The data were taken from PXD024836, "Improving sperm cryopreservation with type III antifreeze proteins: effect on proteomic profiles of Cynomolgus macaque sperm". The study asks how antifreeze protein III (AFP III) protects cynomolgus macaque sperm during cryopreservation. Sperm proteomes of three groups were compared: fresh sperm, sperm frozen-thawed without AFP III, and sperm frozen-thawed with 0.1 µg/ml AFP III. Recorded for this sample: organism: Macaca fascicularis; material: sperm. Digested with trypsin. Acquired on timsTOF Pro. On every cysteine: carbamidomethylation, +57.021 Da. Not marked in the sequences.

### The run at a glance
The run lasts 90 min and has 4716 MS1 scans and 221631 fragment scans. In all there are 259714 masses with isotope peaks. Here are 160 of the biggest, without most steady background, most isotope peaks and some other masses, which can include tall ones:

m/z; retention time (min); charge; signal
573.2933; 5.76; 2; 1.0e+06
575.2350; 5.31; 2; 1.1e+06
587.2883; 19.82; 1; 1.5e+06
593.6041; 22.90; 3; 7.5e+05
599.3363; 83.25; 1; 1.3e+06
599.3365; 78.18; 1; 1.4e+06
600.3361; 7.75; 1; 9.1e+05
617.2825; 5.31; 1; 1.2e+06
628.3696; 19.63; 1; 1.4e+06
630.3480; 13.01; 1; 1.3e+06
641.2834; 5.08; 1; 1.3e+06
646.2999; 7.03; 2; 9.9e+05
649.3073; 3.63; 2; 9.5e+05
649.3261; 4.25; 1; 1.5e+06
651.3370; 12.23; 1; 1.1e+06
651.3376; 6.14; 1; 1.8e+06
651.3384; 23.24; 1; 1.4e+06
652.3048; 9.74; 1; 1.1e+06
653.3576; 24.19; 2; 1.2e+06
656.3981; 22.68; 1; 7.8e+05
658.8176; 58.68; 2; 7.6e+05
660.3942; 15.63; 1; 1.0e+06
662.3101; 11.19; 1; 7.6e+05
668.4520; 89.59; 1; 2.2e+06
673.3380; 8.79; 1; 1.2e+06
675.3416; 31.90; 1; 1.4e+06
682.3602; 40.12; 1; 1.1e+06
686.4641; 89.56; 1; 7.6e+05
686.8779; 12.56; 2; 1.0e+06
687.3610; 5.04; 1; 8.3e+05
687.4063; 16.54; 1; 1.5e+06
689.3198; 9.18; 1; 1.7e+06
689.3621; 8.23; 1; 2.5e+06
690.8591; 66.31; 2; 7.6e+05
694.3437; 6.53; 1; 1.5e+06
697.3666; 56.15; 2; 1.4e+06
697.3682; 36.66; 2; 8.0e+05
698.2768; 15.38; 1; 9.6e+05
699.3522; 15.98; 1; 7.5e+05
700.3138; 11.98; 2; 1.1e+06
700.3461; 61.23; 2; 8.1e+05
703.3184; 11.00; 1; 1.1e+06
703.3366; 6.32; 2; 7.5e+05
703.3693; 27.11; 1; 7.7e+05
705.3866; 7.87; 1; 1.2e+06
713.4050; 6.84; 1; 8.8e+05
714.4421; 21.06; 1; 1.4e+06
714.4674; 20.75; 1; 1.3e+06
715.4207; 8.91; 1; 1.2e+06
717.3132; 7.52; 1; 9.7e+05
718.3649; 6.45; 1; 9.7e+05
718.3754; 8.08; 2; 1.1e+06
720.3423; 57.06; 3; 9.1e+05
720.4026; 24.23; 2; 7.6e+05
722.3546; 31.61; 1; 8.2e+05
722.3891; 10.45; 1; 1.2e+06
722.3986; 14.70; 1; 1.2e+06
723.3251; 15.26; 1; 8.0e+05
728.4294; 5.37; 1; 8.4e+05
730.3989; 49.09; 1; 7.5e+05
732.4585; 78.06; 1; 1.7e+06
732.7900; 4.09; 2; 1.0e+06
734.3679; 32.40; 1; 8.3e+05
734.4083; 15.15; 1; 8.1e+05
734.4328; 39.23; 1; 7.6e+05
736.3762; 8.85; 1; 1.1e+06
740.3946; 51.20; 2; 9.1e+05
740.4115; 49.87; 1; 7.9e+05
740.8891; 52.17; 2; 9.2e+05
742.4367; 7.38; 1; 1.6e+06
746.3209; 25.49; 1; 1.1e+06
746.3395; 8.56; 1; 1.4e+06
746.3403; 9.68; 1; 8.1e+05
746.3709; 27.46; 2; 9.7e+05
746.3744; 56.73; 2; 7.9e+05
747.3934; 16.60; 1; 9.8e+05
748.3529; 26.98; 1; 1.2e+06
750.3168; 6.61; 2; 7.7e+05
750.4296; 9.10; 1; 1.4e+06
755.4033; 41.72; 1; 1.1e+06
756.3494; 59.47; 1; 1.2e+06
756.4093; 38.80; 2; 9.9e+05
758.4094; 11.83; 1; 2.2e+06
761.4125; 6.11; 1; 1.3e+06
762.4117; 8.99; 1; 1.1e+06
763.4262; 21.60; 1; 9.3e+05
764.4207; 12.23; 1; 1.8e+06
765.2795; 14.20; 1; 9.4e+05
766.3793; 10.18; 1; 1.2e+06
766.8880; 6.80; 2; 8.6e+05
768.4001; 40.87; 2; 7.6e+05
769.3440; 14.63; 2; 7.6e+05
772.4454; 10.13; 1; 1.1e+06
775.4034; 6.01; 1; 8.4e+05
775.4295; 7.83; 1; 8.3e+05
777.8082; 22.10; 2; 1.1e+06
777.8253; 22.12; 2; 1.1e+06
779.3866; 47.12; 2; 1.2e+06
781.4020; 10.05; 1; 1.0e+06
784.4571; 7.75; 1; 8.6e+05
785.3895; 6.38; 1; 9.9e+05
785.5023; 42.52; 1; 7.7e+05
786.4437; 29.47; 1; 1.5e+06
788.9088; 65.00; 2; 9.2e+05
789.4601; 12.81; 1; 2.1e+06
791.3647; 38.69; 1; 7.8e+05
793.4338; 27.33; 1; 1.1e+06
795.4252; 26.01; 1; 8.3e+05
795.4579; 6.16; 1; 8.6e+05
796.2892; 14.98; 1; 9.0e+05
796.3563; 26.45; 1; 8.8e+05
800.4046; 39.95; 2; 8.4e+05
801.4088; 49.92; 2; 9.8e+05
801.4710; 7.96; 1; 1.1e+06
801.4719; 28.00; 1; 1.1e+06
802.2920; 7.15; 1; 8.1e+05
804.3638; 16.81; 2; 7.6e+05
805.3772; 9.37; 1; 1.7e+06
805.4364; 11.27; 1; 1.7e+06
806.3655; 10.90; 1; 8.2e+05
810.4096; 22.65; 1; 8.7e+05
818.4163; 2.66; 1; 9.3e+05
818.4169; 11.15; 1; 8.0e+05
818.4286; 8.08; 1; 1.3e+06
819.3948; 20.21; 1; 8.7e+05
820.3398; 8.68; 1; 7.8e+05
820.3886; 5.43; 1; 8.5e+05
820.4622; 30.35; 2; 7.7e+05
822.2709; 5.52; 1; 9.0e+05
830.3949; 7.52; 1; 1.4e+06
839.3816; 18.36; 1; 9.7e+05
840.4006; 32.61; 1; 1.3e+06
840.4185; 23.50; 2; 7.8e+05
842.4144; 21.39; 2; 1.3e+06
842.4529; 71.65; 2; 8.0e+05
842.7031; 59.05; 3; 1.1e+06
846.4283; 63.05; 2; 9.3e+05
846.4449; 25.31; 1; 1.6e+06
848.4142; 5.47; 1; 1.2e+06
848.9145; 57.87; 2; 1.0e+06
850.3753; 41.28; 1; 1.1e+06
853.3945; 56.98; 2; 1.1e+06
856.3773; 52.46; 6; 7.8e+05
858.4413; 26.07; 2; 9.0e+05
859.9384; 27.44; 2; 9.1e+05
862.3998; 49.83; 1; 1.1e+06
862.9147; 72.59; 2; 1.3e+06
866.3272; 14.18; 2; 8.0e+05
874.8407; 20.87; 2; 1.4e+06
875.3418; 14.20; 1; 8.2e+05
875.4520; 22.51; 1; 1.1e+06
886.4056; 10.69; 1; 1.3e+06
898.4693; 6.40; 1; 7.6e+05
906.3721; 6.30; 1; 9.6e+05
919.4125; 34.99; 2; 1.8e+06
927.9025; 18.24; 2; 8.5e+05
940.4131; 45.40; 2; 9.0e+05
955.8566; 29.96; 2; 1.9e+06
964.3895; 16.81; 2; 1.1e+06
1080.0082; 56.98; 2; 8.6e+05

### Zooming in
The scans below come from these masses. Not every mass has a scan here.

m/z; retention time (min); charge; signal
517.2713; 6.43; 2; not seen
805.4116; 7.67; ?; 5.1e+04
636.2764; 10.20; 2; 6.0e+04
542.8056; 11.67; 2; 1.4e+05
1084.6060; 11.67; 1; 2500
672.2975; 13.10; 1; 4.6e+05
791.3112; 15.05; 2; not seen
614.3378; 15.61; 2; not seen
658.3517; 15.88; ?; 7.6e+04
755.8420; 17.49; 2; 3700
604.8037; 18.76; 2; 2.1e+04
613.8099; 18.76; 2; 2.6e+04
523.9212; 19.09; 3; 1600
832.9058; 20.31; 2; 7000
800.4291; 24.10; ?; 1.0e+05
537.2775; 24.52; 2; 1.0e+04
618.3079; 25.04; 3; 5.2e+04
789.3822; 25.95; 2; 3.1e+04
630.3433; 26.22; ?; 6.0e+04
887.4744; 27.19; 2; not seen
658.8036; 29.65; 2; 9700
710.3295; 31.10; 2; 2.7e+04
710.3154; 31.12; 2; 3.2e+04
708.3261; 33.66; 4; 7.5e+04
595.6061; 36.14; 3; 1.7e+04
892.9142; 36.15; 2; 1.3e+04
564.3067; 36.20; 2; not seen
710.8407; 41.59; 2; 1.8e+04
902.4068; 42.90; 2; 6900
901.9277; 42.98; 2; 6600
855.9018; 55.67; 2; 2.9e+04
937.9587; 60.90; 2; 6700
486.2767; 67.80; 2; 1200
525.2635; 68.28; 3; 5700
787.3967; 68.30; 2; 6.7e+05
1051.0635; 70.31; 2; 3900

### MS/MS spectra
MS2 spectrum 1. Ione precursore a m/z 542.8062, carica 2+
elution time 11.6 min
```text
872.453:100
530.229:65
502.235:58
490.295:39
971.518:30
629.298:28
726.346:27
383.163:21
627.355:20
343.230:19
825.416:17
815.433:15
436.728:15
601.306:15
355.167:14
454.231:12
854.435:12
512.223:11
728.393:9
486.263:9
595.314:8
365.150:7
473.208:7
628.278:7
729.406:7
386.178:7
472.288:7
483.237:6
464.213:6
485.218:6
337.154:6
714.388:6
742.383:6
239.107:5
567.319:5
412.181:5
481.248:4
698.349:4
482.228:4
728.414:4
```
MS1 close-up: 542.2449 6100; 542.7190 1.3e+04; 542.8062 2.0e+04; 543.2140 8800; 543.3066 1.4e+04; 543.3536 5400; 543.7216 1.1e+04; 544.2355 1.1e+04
Peptide candidates:
  IVGSTHFPVK	firm, 99%
Peaks accounted for:
ion	m/z
y3+	343.230
int. GSTH	383.163
int. THF	386.178
y8++	436.728
y4-H2O+	472.288
int. STHF	473.208
int. HFPV	481.248
y9++	486.263
y4+	490.295
a6+	567.319
b6+	595.314
y5+	627.355
a7+	714.388
y6+	728.393
b7+	742.383
y7+	815.433
y8-H2O+	854.435
y8+	872.453
y9+	971.518

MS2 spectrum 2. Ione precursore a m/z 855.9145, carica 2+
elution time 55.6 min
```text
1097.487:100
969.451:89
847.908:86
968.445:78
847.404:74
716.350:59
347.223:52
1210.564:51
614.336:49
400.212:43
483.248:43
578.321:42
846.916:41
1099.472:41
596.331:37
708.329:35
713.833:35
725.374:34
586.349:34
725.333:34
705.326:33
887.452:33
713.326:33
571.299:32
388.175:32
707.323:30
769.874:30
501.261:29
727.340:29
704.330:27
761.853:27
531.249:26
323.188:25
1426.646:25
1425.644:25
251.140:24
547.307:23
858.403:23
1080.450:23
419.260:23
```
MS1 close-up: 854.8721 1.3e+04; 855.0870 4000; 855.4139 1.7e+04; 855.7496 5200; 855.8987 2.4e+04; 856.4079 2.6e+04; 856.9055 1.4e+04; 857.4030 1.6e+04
Peptide candidates:
  TAINTLENFCEAISK	firm, 99%
Peaks accounted for:
ion	m/z
y3+	347.223
b4+	400.212
b5-H2O+	483.248
b5+	501.261
y5+	547.307
a6+	586.349
b6-H2O+	596.331
b6+	614.336
y12-H2O++	704.330
y6+	707.323
y12++	713.326
y12++ isotope	713.833
b7-H2O+	725.374
y13++	769.874
parent-H2O++	846.916
parent-NH3++	847.404
parent-NH3++ isotope	847.908
y8+	968.445
y8+ isotope	969.451
y9-NH3+	1080.450
y9+	1097.487
y10+	1210.564
y12+	1425.644
y12+ isotope	1426.646

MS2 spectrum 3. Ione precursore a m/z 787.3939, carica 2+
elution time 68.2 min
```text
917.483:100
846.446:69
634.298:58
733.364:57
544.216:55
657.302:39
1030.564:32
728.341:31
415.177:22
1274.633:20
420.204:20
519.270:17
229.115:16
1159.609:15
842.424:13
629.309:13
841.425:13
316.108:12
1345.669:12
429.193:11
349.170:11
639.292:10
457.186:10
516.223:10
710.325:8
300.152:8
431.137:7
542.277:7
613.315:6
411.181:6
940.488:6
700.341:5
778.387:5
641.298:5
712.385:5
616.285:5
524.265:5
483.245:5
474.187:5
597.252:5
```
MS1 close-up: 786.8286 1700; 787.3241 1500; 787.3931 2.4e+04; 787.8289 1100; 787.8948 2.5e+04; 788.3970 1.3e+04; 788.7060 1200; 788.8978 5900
Peptide candidates:
  DLADELALVDVASDK	firm, 99%
Peaks accounted for:
ion	m/z
b2+	229.115
b3+	300.152
int. ADE	316.108
y3+	349.170
b4+	415.177
y4+	420.204
int. LADE	429.193
a5+	516.223
y5+	519.270
b5+	544.216
y6-H2O+	616.285
y12-NH3++	629.309
y6+	634.298
b6-H2O+	639.292
b6+	657.302
a7+	700.341
b7-H2O+	710.325
b7+	728.341
y7+	733.364
parent-H2O++	778.387
b8+	841.425
b8+ isotope	842.424
y8+	846.446
y9+	917.483
b9+	940.488
y10+	1030.564
y11+	1159.609
y12+	1274.633
y13+	1345.669

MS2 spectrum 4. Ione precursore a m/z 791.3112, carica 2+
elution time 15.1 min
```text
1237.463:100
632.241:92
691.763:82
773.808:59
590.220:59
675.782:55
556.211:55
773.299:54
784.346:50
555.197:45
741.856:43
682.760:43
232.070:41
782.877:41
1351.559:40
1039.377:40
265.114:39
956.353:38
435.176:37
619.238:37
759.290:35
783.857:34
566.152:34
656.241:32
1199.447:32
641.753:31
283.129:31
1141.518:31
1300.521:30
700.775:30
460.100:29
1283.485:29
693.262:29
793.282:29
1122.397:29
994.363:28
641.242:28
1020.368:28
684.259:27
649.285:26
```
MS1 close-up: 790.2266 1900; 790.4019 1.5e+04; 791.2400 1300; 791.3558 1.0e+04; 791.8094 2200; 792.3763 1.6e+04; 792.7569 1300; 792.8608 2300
Peptide candidates:
  ACLPDEHCQSTTY	firm, 99%
Peaks accounted for:
ion	m/z
b2+	232.070
y2-H2O+	265.114
y2+	283.129
b9++	556.211
y10++	619.238
b11-H2O++	641.242
y11++	675.782
b12-H2O++	691.763
b12++	700.775
y6+	759.290
y9-H2O+	1122.397
y10+	1237.463

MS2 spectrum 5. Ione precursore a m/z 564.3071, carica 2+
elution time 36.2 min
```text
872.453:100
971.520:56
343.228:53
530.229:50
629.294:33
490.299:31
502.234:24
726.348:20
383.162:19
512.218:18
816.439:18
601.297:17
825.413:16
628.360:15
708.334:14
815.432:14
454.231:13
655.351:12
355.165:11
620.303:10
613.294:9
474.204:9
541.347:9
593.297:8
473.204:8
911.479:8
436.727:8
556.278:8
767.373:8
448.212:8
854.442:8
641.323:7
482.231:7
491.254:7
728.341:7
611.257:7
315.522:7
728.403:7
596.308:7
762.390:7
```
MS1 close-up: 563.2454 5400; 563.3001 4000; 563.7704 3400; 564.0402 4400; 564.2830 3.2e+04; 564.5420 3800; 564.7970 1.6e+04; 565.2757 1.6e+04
Relative to scan 1, this peptide measures about 43.00 Da heavier. The peaks in common include that scan's y3+, y4+, y6+, y7+, y8+, y8++ and y9+.
Peptide candidates:
  [+43.0058]-IVGSTHFPVK	good, 85%
Peaks accounted for:
ion	m/z
y3+	343.228
int. GSTH	383.162
y8++	436.727
y4+	490.299
b9++	491.254
b6-H2O+	620.303
y6+	728.403
b7-H2O+	767.373
y7+	815.432
y8-H2O+	854.442
y8+	872.453
y9+	971.520

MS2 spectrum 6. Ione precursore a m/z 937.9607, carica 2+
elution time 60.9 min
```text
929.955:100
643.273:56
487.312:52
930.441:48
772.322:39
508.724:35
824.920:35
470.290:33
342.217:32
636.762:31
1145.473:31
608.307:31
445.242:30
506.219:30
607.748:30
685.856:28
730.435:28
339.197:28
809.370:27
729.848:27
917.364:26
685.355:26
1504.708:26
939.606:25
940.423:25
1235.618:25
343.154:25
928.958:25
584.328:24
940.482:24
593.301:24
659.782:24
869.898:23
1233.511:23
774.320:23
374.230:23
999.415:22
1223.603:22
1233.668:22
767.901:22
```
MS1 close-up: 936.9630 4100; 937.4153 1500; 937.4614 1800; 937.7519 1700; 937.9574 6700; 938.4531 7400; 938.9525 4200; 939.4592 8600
Peptide candidates:
  NDLYHEMIESGVINLK	fair, 75%
Peaks accounted for:
ion	m/z
b3+	343.154
y3+	374.230
y4-NH3+	470.290
y4+	487.312
b4+	506.219
b8++	508.724
b10-H2O++	607.748
y11-NH3++	608.307
b11-NH3++	636.762
b5+	643.273
y12++	685.355
y12++ isotope	685.856
y7+	730.435
b6+	772.322
parent-H2O++	928.958
b8-NH3+	999.415
b9+	1145.473

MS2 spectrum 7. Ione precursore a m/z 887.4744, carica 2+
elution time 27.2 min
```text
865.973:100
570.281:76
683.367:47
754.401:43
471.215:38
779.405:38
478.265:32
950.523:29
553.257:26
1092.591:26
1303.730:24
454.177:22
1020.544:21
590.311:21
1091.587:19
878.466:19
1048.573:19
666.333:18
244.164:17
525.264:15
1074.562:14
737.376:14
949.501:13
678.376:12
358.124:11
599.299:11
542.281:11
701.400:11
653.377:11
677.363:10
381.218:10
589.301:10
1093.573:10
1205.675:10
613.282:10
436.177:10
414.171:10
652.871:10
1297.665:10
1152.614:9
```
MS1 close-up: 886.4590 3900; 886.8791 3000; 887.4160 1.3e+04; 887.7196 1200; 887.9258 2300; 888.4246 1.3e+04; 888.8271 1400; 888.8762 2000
Peptide candidates:
  DGANIVIAAK[+43.0058]TAQPHPK	tentative, 40%
Peaks accounted for:
ion	m/z
y2+	244.164
y3+	381.218
b5+	471.215
y4+	478.265
b6-NH3+	553.257
b6+	570.281
y5-NH3+	589.301
b7-NH3+	666.333
y6+	677.363
b7+	683.367
b8-NH3+	737.376
b8+	754.401
parent-H2O++	878.466
y8+	949.501
y9+	1020.544
y10-NH3+	1074.562
y10+	1091.587
y12+	1303.730

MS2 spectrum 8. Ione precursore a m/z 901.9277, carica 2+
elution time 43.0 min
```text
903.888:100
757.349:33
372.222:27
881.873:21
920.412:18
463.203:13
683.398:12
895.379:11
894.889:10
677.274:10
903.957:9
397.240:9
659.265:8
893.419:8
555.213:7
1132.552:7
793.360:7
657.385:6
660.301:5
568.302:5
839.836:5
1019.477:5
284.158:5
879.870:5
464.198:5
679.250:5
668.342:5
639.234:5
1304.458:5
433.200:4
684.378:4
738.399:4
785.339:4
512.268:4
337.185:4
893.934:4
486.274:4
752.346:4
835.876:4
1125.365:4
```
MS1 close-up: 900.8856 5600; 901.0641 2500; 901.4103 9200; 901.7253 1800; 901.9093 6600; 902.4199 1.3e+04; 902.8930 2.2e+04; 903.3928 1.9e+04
Peptide candidates:
  SLTINGVADEDALAEER	tentative, 60%
Peaks accounted for:
ion	m/z
b3-H2O+	284.158
b4-H2O+	397.240
y3+	433.200
b5-NH3+	512.268
b6-H2O+	568.302
y15-NH3++	793.360
parent-NH3++	893.419

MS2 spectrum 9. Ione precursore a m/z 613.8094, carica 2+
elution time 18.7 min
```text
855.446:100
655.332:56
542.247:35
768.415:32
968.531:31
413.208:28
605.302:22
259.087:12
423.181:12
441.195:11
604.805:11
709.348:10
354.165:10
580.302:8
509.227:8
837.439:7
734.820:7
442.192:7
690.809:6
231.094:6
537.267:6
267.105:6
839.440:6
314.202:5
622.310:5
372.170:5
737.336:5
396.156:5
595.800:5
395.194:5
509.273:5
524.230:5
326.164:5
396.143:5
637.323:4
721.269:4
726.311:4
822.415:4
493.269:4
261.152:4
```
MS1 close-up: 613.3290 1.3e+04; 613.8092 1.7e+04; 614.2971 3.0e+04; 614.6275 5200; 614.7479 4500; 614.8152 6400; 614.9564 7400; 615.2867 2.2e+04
Peptide candidates:
  EEISLLEHEK	firm, 99%
Peaks accounted for:
ion	m/z
a2+	231.094
b2+	259.087
int. EH	267.105
int. ISL	314.202
b3-H2O+	354.165
b3+	372.170
y3-H2O+	395.194
int. EHE	396.143
y3+	413.208
b4-H2O+	441.195
int. LLEH	493.269
int. LEHE	509.227
y4+	542.247
parent-H2O++	604.805
parent-NH3++	605.302
y5-H2O+	637.323
y5+	655.332
y6+	768.415
y7-H2O+	837.439
y7+	855.446
y8+	968.531

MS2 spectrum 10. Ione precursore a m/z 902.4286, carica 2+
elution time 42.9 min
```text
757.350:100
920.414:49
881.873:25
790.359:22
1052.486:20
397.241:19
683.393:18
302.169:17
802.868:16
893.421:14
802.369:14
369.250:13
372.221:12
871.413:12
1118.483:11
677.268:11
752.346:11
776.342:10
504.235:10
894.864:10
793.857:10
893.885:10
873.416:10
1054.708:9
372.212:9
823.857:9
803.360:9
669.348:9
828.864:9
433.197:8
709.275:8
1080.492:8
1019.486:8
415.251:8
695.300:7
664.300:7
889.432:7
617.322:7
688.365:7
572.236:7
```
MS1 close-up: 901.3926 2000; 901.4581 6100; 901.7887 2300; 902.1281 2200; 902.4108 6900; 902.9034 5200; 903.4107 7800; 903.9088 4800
Peptide candidates:
  SLTIN[+0.9840]GVADEDALAEER	good, 95%
Peaks accounted for:
ion	m/z
b3+	302.169
b4-H2O+	397.241
b4+	415.251
y3+	433.197
y4+	504.235
y5+	617.322
b7-NH3+	669.348
y6+	688.365
y13++	695.300
y15-NH3++	793.857
y15++	802.369
y15++ isotope	802.868
parent-H2O++	893.421
y10+	1118.483

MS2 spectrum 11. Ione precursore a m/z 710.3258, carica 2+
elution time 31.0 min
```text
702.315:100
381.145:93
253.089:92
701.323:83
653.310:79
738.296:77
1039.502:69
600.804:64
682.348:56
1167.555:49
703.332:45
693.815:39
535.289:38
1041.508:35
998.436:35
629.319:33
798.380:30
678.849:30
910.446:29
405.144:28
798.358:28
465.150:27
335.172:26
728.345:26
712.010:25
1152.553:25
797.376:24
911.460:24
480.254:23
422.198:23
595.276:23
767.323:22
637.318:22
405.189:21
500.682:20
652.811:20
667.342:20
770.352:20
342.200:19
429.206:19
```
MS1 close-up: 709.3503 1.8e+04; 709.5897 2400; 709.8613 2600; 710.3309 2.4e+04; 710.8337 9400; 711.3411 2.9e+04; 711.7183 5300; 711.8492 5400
Peptide candidates:
  DHQELDFISGMK	firm, 99%
Peaks accounted for:
ion	m/z
b2+	253.089
y3+	335.172
b3+	381.145
y4+	422.198
y5+	535.289
y11++	652.811
y6+	682.348
parent-H2O++	701.323
b6+	738.296
y7+	797.376
y8+	910.446
b8+	998.436
y9+	1039.502
y10+	1167.555

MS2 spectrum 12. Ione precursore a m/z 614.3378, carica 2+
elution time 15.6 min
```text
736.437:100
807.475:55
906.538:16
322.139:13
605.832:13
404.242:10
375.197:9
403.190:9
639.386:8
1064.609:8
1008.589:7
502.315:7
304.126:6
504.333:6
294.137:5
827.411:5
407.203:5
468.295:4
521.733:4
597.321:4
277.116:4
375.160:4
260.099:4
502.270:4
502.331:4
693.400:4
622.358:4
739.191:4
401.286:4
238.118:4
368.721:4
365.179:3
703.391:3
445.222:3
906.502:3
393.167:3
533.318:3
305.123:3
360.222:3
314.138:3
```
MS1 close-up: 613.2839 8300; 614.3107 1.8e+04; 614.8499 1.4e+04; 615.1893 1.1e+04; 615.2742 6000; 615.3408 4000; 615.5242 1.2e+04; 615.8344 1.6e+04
Peptide candidates:
  YGTVAPHTLIR	firm, 99%
Peaks accounted for:
ion	m/z
a3+	294.137
b3-H2O+	304.126
b3+	322.139
y6++	368.721
y3+	401.286
b4-H2O+	403.190
y7++	404.242
y4+	502.331
parent-NH3++	605.832
y5-NH3+	622.358
y5+	639.386
y6+	736.437
y7+	807.475
y8+	906.538
y10+	1064.609

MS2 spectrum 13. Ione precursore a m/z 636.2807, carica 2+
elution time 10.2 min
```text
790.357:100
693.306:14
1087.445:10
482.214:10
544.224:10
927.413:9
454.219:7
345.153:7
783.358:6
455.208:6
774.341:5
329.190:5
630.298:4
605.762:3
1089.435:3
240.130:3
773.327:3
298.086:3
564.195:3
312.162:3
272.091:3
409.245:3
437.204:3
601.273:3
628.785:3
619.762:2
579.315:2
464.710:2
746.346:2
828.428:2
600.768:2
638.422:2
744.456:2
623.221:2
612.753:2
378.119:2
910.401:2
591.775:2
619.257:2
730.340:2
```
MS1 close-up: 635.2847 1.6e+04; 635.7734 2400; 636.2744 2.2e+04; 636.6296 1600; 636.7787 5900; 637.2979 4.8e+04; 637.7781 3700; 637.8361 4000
Peptide candidates:
  AICHPGFCPGR	firm, 99%
Peaks accounted for:
ion	m/z
y3-NH3+	312.162
y3+	329.190
b3+	345.153
a4+	454.219
b4+	482.214
y9++	544.224
y10++	600.768
y10++ isotope	601.273
y5-NH3+	619.257
y6+	693.306
y7-NH3+	773.327
b7+	783.358
y7+	790.357
y8+	927.413
y9+	1087.445

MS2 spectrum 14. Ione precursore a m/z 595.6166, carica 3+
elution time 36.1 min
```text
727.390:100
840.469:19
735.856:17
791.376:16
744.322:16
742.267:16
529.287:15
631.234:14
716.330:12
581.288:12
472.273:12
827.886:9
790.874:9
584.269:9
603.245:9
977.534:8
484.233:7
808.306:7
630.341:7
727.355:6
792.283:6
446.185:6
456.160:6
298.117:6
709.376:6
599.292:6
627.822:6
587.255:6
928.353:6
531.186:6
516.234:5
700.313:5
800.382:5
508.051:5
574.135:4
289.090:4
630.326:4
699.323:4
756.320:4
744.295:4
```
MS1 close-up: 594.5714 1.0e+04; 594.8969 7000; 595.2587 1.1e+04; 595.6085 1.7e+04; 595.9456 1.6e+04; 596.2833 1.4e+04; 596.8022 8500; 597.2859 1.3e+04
Peptide candidates:
  WQTDYNHLPTGPLDK	firm, 99%
Peaks accounted for:
ion	m/z
b2-NH3+	298.117
y4+	472.273
int. PTGPLD	581.288
y11++	627.822
y6+	630.341
y7-H2O+	709.376
y7+	727.390
y13++	735.856
y14-NH3++	791.376
y8+	840.469
b7-NH3+	928.353
y9+	977.534

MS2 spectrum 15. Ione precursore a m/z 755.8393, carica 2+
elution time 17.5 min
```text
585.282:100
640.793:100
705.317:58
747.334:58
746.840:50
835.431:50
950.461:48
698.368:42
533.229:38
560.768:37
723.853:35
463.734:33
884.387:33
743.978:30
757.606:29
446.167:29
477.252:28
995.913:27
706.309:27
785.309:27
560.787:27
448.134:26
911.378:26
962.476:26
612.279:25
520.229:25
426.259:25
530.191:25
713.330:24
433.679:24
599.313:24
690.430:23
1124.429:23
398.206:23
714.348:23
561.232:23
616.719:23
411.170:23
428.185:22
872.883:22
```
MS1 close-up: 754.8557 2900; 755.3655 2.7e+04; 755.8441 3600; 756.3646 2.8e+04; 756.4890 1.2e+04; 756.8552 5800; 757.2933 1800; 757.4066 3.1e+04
Peptide candidates:
  TECGIDHICIHR	firm, 99%
Peaks accounted for:
ion	m/z
int. CGID	446.167
y9++	560.787
b5+	561.232
y4+	585.282
y10++	640.793
y5+	698.368
y11++	705.317
parent-H2O++	746.840
parent-NH3++	747.334
y6+	835.431
y7+	950.461

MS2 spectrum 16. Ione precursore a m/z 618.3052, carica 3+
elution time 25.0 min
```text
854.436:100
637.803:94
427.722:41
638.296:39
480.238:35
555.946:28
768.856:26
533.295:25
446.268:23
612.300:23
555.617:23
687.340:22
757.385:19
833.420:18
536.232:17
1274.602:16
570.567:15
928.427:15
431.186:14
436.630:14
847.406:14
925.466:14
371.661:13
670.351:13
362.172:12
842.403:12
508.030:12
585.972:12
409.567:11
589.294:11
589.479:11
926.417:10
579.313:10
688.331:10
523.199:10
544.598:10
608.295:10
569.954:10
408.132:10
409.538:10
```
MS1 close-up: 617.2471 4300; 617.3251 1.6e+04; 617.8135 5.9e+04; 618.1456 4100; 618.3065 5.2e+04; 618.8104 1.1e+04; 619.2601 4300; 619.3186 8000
Peptide candidates:
  STKYVFDSAPSHSISAR	firm, 99%
Peaks accounted for:
ion	m/z
y8++	427.722
y4+	446.268
b4+	480.238
y5+	533.295
b5+	579.313
y16+++	589.294
parent-H2O+++	612.300
y12++	637.803
y6+	670.351
y13++	687.340
y7+	757.385
y14++	768.856
y8+	854.436
y9+	925.466
b8+	928.427
y12+	1274.602

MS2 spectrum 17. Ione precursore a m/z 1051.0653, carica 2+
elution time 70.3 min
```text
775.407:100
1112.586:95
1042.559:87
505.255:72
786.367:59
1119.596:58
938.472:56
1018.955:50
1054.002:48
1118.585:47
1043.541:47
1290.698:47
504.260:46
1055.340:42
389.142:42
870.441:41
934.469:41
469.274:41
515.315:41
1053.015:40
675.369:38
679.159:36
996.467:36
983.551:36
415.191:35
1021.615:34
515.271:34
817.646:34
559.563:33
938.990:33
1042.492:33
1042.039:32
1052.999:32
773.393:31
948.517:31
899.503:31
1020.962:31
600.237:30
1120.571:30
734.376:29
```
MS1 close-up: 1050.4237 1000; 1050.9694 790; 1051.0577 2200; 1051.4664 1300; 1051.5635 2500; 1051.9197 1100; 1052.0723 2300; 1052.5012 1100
Peptide candidates:
  ILSLSNNQIETITGLEDLK	tentative, 60%
Peaks accounted for:
ion	m/z
y4+	504.260
y7+	775.407
b9+	983.551
parent-H2O++	1042.039
parent-NH3++	1042.559
b10+	1112.586
y10+	1118.585
y10+ isotope	1119.596

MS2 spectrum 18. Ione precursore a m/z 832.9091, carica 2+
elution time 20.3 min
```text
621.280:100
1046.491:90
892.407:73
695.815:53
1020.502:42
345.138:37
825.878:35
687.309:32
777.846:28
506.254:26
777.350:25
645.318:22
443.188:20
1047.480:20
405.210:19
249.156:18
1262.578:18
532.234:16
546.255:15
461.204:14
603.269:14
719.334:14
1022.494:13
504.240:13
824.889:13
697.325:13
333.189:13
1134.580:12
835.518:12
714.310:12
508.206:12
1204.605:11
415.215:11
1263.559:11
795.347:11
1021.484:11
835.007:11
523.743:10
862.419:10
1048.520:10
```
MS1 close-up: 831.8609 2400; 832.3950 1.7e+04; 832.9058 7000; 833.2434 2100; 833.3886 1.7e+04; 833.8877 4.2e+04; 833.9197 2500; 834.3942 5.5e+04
Peptide candidates:
  MVTEALKPYSSEGPR	good, 90%
Peaks accounted for:
ion	m/z
int. TEAL	415.215
b4-H2O+	443.188
b4+	461.204
a5+	504.240
b5+	532.234
b6+	645.318
b13++	697.325
y7-H2O+	777.350
y7+	795.347
y8+	892.407
y9+	1020.502
y11+	1204.605

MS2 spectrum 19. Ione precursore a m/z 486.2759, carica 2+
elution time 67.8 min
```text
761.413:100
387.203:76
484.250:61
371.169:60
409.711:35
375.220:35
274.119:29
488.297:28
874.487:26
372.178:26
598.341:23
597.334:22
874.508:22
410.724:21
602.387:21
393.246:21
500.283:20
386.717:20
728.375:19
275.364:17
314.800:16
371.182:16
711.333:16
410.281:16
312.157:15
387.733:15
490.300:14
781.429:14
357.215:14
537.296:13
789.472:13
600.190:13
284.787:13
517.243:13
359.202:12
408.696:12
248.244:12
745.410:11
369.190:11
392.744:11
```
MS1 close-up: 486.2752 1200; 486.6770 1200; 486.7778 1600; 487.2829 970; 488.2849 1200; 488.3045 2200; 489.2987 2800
Peptide candidates:
  PLCIIVEK	firm, 98%
Peaks accounted for:
ion	m/z
y3-H2O+	357.215
b3+	371.169
y3+	375.220
int. LCI	387.203
b4+	484.250
y4+	488.297
int. LCII	500.283
b5+	597.334
y6+	761.413
y7+	874.508

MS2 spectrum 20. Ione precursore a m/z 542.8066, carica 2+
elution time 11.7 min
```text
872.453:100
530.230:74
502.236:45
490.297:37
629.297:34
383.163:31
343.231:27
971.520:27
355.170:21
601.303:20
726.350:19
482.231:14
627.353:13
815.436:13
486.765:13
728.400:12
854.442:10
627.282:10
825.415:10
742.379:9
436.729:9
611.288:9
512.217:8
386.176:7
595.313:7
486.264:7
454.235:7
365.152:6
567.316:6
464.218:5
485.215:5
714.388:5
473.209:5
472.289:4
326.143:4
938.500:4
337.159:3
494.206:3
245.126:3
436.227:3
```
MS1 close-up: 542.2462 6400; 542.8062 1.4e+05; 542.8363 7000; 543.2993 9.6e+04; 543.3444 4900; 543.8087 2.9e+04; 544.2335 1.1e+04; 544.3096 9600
Same precursor as scan 1 and at about the same time. The peaks in common include scan 1's y4+, y5+, y6+, y7+, y8+, y8++, y9+ and y9++.
Peptide candidates:
  IVGSTHFPVK	firm, 99%
Peaks accounted for:
ion	m/z
int. FP	245.126
int. STH	326.143
y3+	343.231
int. GSTH	383.163
int. THF	386.176
y8++	436.729
y4-H2O+	472.289
int. STHF	473.209
y9++	486.264
y4+	490.297
a6+	567.316
b6+	595.313
y5+	627.353
a7+	714.388
y6+	728.400
b7+	742.379
y7+	815.436
y8-H2O+	854.442
y8+	872.453
b9+	938.500
y9+	971.520

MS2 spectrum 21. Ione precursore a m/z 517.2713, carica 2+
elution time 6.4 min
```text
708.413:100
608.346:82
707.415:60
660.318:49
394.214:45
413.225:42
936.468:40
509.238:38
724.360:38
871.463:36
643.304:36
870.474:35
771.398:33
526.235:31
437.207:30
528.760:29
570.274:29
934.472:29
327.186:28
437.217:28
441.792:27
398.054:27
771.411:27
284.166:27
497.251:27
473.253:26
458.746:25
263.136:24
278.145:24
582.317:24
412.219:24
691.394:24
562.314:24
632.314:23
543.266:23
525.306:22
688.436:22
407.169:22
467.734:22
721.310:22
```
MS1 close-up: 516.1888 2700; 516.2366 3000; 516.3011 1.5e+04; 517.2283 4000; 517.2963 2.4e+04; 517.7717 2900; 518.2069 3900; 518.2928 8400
Peptide candidates:
  VYVM[+15.9949]LHQK	good, 90%
Peaks accounted for:
ion	m/z
b2+	263.136
y3-H2O+	394.214
b4+	509.238
y4+	525.306
y5-CH4SO+	608.346
y6-CH4SO+	707.415
y6+	771.411
y7-CH4SO+	870.474
y7+	934.472

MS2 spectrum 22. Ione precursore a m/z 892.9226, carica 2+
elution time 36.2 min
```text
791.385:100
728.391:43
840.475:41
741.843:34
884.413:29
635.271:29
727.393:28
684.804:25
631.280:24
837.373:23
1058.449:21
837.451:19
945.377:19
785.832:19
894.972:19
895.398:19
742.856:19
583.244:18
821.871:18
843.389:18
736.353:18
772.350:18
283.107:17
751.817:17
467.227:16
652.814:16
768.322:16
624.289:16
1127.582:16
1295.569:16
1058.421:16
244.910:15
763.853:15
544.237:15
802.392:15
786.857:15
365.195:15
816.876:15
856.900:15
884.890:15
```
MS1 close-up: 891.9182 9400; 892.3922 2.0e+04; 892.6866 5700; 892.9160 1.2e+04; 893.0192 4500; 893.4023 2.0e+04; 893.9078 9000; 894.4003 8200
Peptide candidates:
  WQTDYNHLPTGPLDK	tentative, 60%
Peaks accounted for:
ion	m/z
int. NHL	365.195
y7+	727.393
y14-NH3++	791.385
y8+	840.475
parent-NH3++	884.413
b7+	945.377
b8+	1058.449
b11-H2O+	1295.569

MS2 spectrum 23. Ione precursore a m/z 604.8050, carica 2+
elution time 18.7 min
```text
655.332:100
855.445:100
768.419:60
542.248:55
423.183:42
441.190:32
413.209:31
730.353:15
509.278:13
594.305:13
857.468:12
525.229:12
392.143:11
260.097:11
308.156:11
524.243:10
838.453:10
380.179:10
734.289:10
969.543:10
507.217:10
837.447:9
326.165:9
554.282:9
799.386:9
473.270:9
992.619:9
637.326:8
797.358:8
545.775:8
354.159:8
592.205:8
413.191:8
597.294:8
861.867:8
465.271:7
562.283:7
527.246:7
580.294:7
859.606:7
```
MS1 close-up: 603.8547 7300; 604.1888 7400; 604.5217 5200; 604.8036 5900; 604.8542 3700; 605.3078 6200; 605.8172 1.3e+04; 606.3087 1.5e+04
Relative to scan 9, this peptide measures about 18.01 Da lighter. Shared peaks include that scan's y3+, y4+, y5+, y6+ and y7+. Shifted by that mass: that scan's b3+ to 354.159.
Peptide candidates:
  [-18.0106]-EEISLLEHEK	fair, 75%
Peaks accounted for:
ion	m/z
a3+	326.165
b3+	354.159
y3+	413.209
b4-H2O+	423.183
b4+	441.190
y4-H2O+	524.243
y4-NH3+	525.229
y4+	542.248
b5+	554.282
y5-H2O+	637.326
y5+	655.332
y6+	768.419
y7-H2O+	837.447
y7-H2O+ isotope	838.453
y7+	855.445

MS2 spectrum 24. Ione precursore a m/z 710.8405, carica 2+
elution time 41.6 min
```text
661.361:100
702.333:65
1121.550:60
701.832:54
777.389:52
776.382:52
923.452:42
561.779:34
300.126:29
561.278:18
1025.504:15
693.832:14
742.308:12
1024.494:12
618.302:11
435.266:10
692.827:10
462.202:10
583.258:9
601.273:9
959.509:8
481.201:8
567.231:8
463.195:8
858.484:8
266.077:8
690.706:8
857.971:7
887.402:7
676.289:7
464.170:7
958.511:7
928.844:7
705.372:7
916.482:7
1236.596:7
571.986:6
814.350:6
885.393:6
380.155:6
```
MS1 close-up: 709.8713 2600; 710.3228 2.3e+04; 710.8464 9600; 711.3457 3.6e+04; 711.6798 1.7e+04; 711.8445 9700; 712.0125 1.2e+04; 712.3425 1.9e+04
Peptide candidates:
  QGNPTFDPEFIR	firm, 99%
Peaks accounted for:
ion	m/z
b3+	300.126
b4-NH3+	380.155
y3+	435.266
b5-NH3+	481.201
y9++	561.278
y10++	618.302
y5+	661.361
parent-H2O++	701.832
parent-NH3++	702.333
b7-H2O+	742.308
y6+	776.382
y7+	923.452
y8+	1024.494
y8+ isotope	1025.504
y9+	1121.550

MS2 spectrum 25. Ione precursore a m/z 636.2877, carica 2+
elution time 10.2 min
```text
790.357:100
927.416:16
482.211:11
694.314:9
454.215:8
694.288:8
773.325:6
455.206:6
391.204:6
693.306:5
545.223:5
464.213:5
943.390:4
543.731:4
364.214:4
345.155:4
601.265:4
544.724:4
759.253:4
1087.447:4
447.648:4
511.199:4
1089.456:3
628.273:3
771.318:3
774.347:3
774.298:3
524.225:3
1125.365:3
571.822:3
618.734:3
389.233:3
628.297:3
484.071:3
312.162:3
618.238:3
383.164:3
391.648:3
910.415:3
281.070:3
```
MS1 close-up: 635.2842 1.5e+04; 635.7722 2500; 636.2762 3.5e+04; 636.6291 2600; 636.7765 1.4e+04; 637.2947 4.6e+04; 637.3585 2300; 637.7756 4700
The same precursor as scan 13 and at about the same time. Recurring here: that scan's b3+, b4+, y6+, y7+, y8+ and y9+.
Peptide candidates:
  AICHPGFCPGR	firm, 99%
Peaks accounted for:
ion	m/z
y3-NH3+	312.162
b3+	345.155
a4+	454.215
y8++	464.213
b4+	482.211
y6+	693.306
y7-NH3+	773.325
y7+	790.357
y8+	927.416
b8+	943.390
y9+	1087.447

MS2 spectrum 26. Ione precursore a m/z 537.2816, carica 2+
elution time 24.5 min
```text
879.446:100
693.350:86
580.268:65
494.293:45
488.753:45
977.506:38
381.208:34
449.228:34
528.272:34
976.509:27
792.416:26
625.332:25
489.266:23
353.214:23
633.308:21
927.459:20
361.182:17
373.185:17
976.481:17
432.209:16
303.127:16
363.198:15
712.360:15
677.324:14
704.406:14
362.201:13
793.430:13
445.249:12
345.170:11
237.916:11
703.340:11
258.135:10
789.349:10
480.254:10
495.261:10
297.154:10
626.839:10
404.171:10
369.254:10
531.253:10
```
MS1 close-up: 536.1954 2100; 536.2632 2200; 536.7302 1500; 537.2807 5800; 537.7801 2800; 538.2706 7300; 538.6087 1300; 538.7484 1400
Peptide candidates:
  PPSVIMSSQK	firm, 99%
Peaks accounted for:
ion	m/z
int. SSQ	303.127
y3-NH3+	345.170
a4+	353.214
y3+	362.201
b4-H2O+	363.198
b4+	381.208
y4-NH3+	432.209
y4+	449.228
y9++	488.753
b5+	494.293
parent-H2O++	528.272
y5+	580.268
b6+	625.332
y6+	693.350
b7+	712.360
y7+	792.416
y8+	879.446
b9+	927.459
y9+	976.509

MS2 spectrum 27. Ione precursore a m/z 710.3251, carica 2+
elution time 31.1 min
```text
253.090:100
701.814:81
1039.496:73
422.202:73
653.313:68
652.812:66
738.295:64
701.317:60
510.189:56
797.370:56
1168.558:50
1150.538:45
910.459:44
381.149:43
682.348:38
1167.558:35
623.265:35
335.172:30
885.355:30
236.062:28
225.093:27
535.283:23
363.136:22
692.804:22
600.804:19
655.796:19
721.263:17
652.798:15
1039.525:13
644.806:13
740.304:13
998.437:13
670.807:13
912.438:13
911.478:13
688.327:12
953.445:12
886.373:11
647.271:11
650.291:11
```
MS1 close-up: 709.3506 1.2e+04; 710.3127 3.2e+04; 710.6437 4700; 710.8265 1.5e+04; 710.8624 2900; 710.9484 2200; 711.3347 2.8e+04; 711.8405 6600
The same precursor as scan 11 and at about the same time. The peaks in common include that scan's y4+, y5+, y6+, y7+, y8+, y9+, y10+ and y11++.
Peptide candidates:
  DHQELDFISGMK	firm, 99%
Peaks accounted for:
ion	m/z
a2+	225.093
b2+	253.090
y3+	335.172
b3-H2O+	363.136
b3+	381.149
y4+	422.202
b4+	510.189
y5+	535.283
b5+	623.265
y11++	652.812
y11++ isotope	653.313
y6+	682.348
parent-H2O++	701.317
parent-NH3++	701.814
b6-NH3+	721.263
b6+	738.295
y7+	797.370
b7+	885.355
y8+	910.459
b8+	998.437
y9+	1039.496
y10-NH3+	1150.538
y10+	1167.558
y10+ isotope	1168.558

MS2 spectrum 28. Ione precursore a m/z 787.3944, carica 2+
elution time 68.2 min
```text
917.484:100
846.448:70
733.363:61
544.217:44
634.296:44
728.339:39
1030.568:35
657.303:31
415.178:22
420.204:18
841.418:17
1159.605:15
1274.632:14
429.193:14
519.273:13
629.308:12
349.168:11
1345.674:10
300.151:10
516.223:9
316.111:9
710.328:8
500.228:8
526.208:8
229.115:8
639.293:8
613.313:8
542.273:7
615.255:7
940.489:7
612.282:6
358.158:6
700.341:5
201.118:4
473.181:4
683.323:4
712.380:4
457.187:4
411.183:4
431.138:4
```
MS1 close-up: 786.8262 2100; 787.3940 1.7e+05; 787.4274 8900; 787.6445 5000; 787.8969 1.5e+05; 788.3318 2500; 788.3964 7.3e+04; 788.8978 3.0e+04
The same precursor as scan 3 and at about the same time. The peaks in common include scan 3's y6+, y7+, y8+, y9+, y10+, y11+, y12+ and y13+.
Peptide candidates:
  DLADELALVDVASDK	firm, 99%
Peaks accounted for:
ion	m/z
a2+	201.118
b2+	229.115
b3+	300.151
int. ADE	316.111
y3+	349.168
int. DEL	358.158
b4+	415.178
y4+	420.204
int. LADE	429.193
a5+	516.223
y5+	519.273
b5-H2O+	526.208
b5+	544.217
y12-NH3++	629.308
y6+	634.296
b6-H2O+	639.293
b6+	657.303
a7+	700.341
b7-H2O+	710.328
b7+	728.339
y7+	733.363
b8+	841.418
y8+	846.448
y9+	917.484
b9+	940.489
y10+	1030.568
y11+	1159.605
y12+	1274.632
y13+	1345.674

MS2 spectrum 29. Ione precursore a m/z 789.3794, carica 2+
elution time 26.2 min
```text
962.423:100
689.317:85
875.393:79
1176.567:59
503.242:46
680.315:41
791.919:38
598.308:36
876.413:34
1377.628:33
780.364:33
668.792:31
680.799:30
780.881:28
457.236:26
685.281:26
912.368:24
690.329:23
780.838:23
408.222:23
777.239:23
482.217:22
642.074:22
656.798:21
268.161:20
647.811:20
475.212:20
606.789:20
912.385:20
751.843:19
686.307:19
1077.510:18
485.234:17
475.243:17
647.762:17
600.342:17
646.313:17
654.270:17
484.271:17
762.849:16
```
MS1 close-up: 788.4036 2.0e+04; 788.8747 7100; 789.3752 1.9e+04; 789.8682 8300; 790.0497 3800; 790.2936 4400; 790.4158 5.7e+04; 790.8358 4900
Peptide candidates:
  SISNTLSPHDTFMK	good, 90%
Peaks accounted for:
ion	m/z
a5+	475.243
b5-H2O+	485.234
b5+	503.242
b6-H2O+	598.308
y12-H2O++	680.315
y12-NH3++	680.799
y12++	689.317
parent-H2O++	780.364
y7+	875.393
y8+	962.423
y10+	1176.567
y12+	1377.628

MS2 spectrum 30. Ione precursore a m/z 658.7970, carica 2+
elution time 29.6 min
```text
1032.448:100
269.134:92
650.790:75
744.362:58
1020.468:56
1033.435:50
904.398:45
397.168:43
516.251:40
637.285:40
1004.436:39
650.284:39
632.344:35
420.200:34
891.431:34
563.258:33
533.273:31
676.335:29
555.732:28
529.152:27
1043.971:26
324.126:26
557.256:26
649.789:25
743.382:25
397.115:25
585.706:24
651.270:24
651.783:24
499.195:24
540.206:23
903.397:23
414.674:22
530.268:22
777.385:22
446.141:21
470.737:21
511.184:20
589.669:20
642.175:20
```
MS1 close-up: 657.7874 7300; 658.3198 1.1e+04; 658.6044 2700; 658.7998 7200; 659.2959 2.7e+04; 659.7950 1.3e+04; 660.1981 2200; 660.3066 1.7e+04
Peptide candidates: no reliable match

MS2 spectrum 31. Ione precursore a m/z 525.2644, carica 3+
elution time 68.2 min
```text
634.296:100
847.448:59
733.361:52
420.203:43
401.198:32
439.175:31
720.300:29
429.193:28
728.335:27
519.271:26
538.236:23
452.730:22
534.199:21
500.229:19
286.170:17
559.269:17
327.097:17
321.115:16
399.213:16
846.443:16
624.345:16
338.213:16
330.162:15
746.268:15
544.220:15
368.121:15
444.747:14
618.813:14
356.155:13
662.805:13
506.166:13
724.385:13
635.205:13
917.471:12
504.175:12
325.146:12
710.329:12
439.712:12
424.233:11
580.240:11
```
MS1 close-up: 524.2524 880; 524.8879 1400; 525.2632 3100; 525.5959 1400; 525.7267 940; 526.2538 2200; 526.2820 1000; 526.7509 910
The same neutral mass as scan 3, at another charge and at about the same time. Shared peaks include that scan's b5+, b7+, y4+, y5+, y6+, y7+ and y8+.
Peptide candidates:
  DLADELALVDVASDK	good, 90%
Peaks accounted for:
ion	m/z
y4+	420.203
int. LADE	429.193
y5+	519.271
b5+	544.220
y6+	634.296
b7-H2O+	710.329
b7+	728.335
y7+	733.361
y8+	846.443

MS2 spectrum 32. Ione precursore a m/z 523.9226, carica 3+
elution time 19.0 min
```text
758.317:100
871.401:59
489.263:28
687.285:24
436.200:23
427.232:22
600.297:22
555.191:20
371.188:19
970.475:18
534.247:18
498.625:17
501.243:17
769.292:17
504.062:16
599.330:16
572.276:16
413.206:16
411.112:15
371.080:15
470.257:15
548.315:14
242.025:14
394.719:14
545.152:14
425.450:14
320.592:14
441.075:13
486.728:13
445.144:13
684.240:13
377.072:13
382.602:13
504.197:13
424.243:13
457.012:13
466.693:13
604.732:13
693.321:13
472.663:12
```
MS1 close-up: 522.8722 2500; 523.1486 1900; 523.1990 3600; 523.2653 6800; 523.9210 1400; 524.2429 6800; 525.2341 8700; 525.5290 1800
Peptide candidates:
  TQIEQVIANCEHK	good, 90%
Peaks accounted for:
ion	m/z
int. QIE	371.188
y3+	413.206
y7++	436.200
int. IEQV	470.257
b5+	600.297
y5+	687.285
y6+	758.317
y7+	871.401
y8+	970.475

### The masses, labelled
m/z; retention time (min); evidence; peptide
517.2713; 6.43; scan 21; VYVM[+15.9949]LHQK
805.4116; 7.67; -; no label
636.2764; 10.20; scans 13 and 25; AICHPGFCPGR
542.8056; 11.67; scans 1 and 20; IVGSTHFPVK
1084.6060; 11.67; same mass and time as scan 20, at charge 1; IVGSTHFPVK
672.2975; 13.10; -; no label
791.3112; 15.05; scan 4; ACLPDEHCQSTTY
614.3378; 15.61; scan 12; YGTVAPHTLIR
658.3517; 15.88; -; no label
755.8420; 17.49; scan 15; TECGIDHICIHR
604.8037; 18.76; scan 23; [-18.0106]-EEISLLEHEK (uncertain)
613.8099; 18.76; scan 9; EEISLLEHEK
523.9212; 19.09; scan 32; TQIEQVIANCEHK
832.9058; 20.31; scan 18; MVTEALKPYSSEGPR
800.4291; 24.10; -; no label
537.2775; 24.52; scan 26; PPSVIMSSQK
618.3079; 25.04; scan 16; STKYVFDSAPSHSISAR
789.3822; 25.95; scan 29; SISNTLSPHDTFMK
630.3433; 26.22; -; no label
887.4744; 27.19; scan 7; DGANIVIAAK[+43.0058]TAQPHPK (only a guess)
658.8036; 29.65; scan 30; no label
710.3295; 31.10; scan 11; DHQELDFISGMK
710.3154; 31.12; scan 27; DHQELDFISGMK
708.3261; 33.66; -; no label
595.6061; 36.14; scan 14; WQTDYNHLPTGPLDK
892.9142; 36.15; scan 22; WQTDYNHLPTGPLDK (uncertain)
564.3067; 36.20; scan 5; [+43.0058]-IVGSTHFPVK
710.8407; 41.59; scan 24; QGNPTFDPEFIR
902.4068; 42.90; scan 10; SLTIN[+0.9840]GVADEDALAEER
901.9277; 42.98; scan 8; SLTINGVADEDALAEER (uncertain)
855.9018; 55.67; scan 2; TAINTLENFCEAISK
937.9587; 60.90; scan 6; NDLYHEMIESGVINLK (uncertain)
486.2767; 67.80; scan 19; PLCIIVEK
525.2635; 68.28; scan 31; DLADELALVDVASDK
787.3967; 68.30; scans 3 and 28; DLADELALVDVASDK
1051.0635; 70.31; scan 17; ILSLSNNQIETITGLEDLK (uncertain)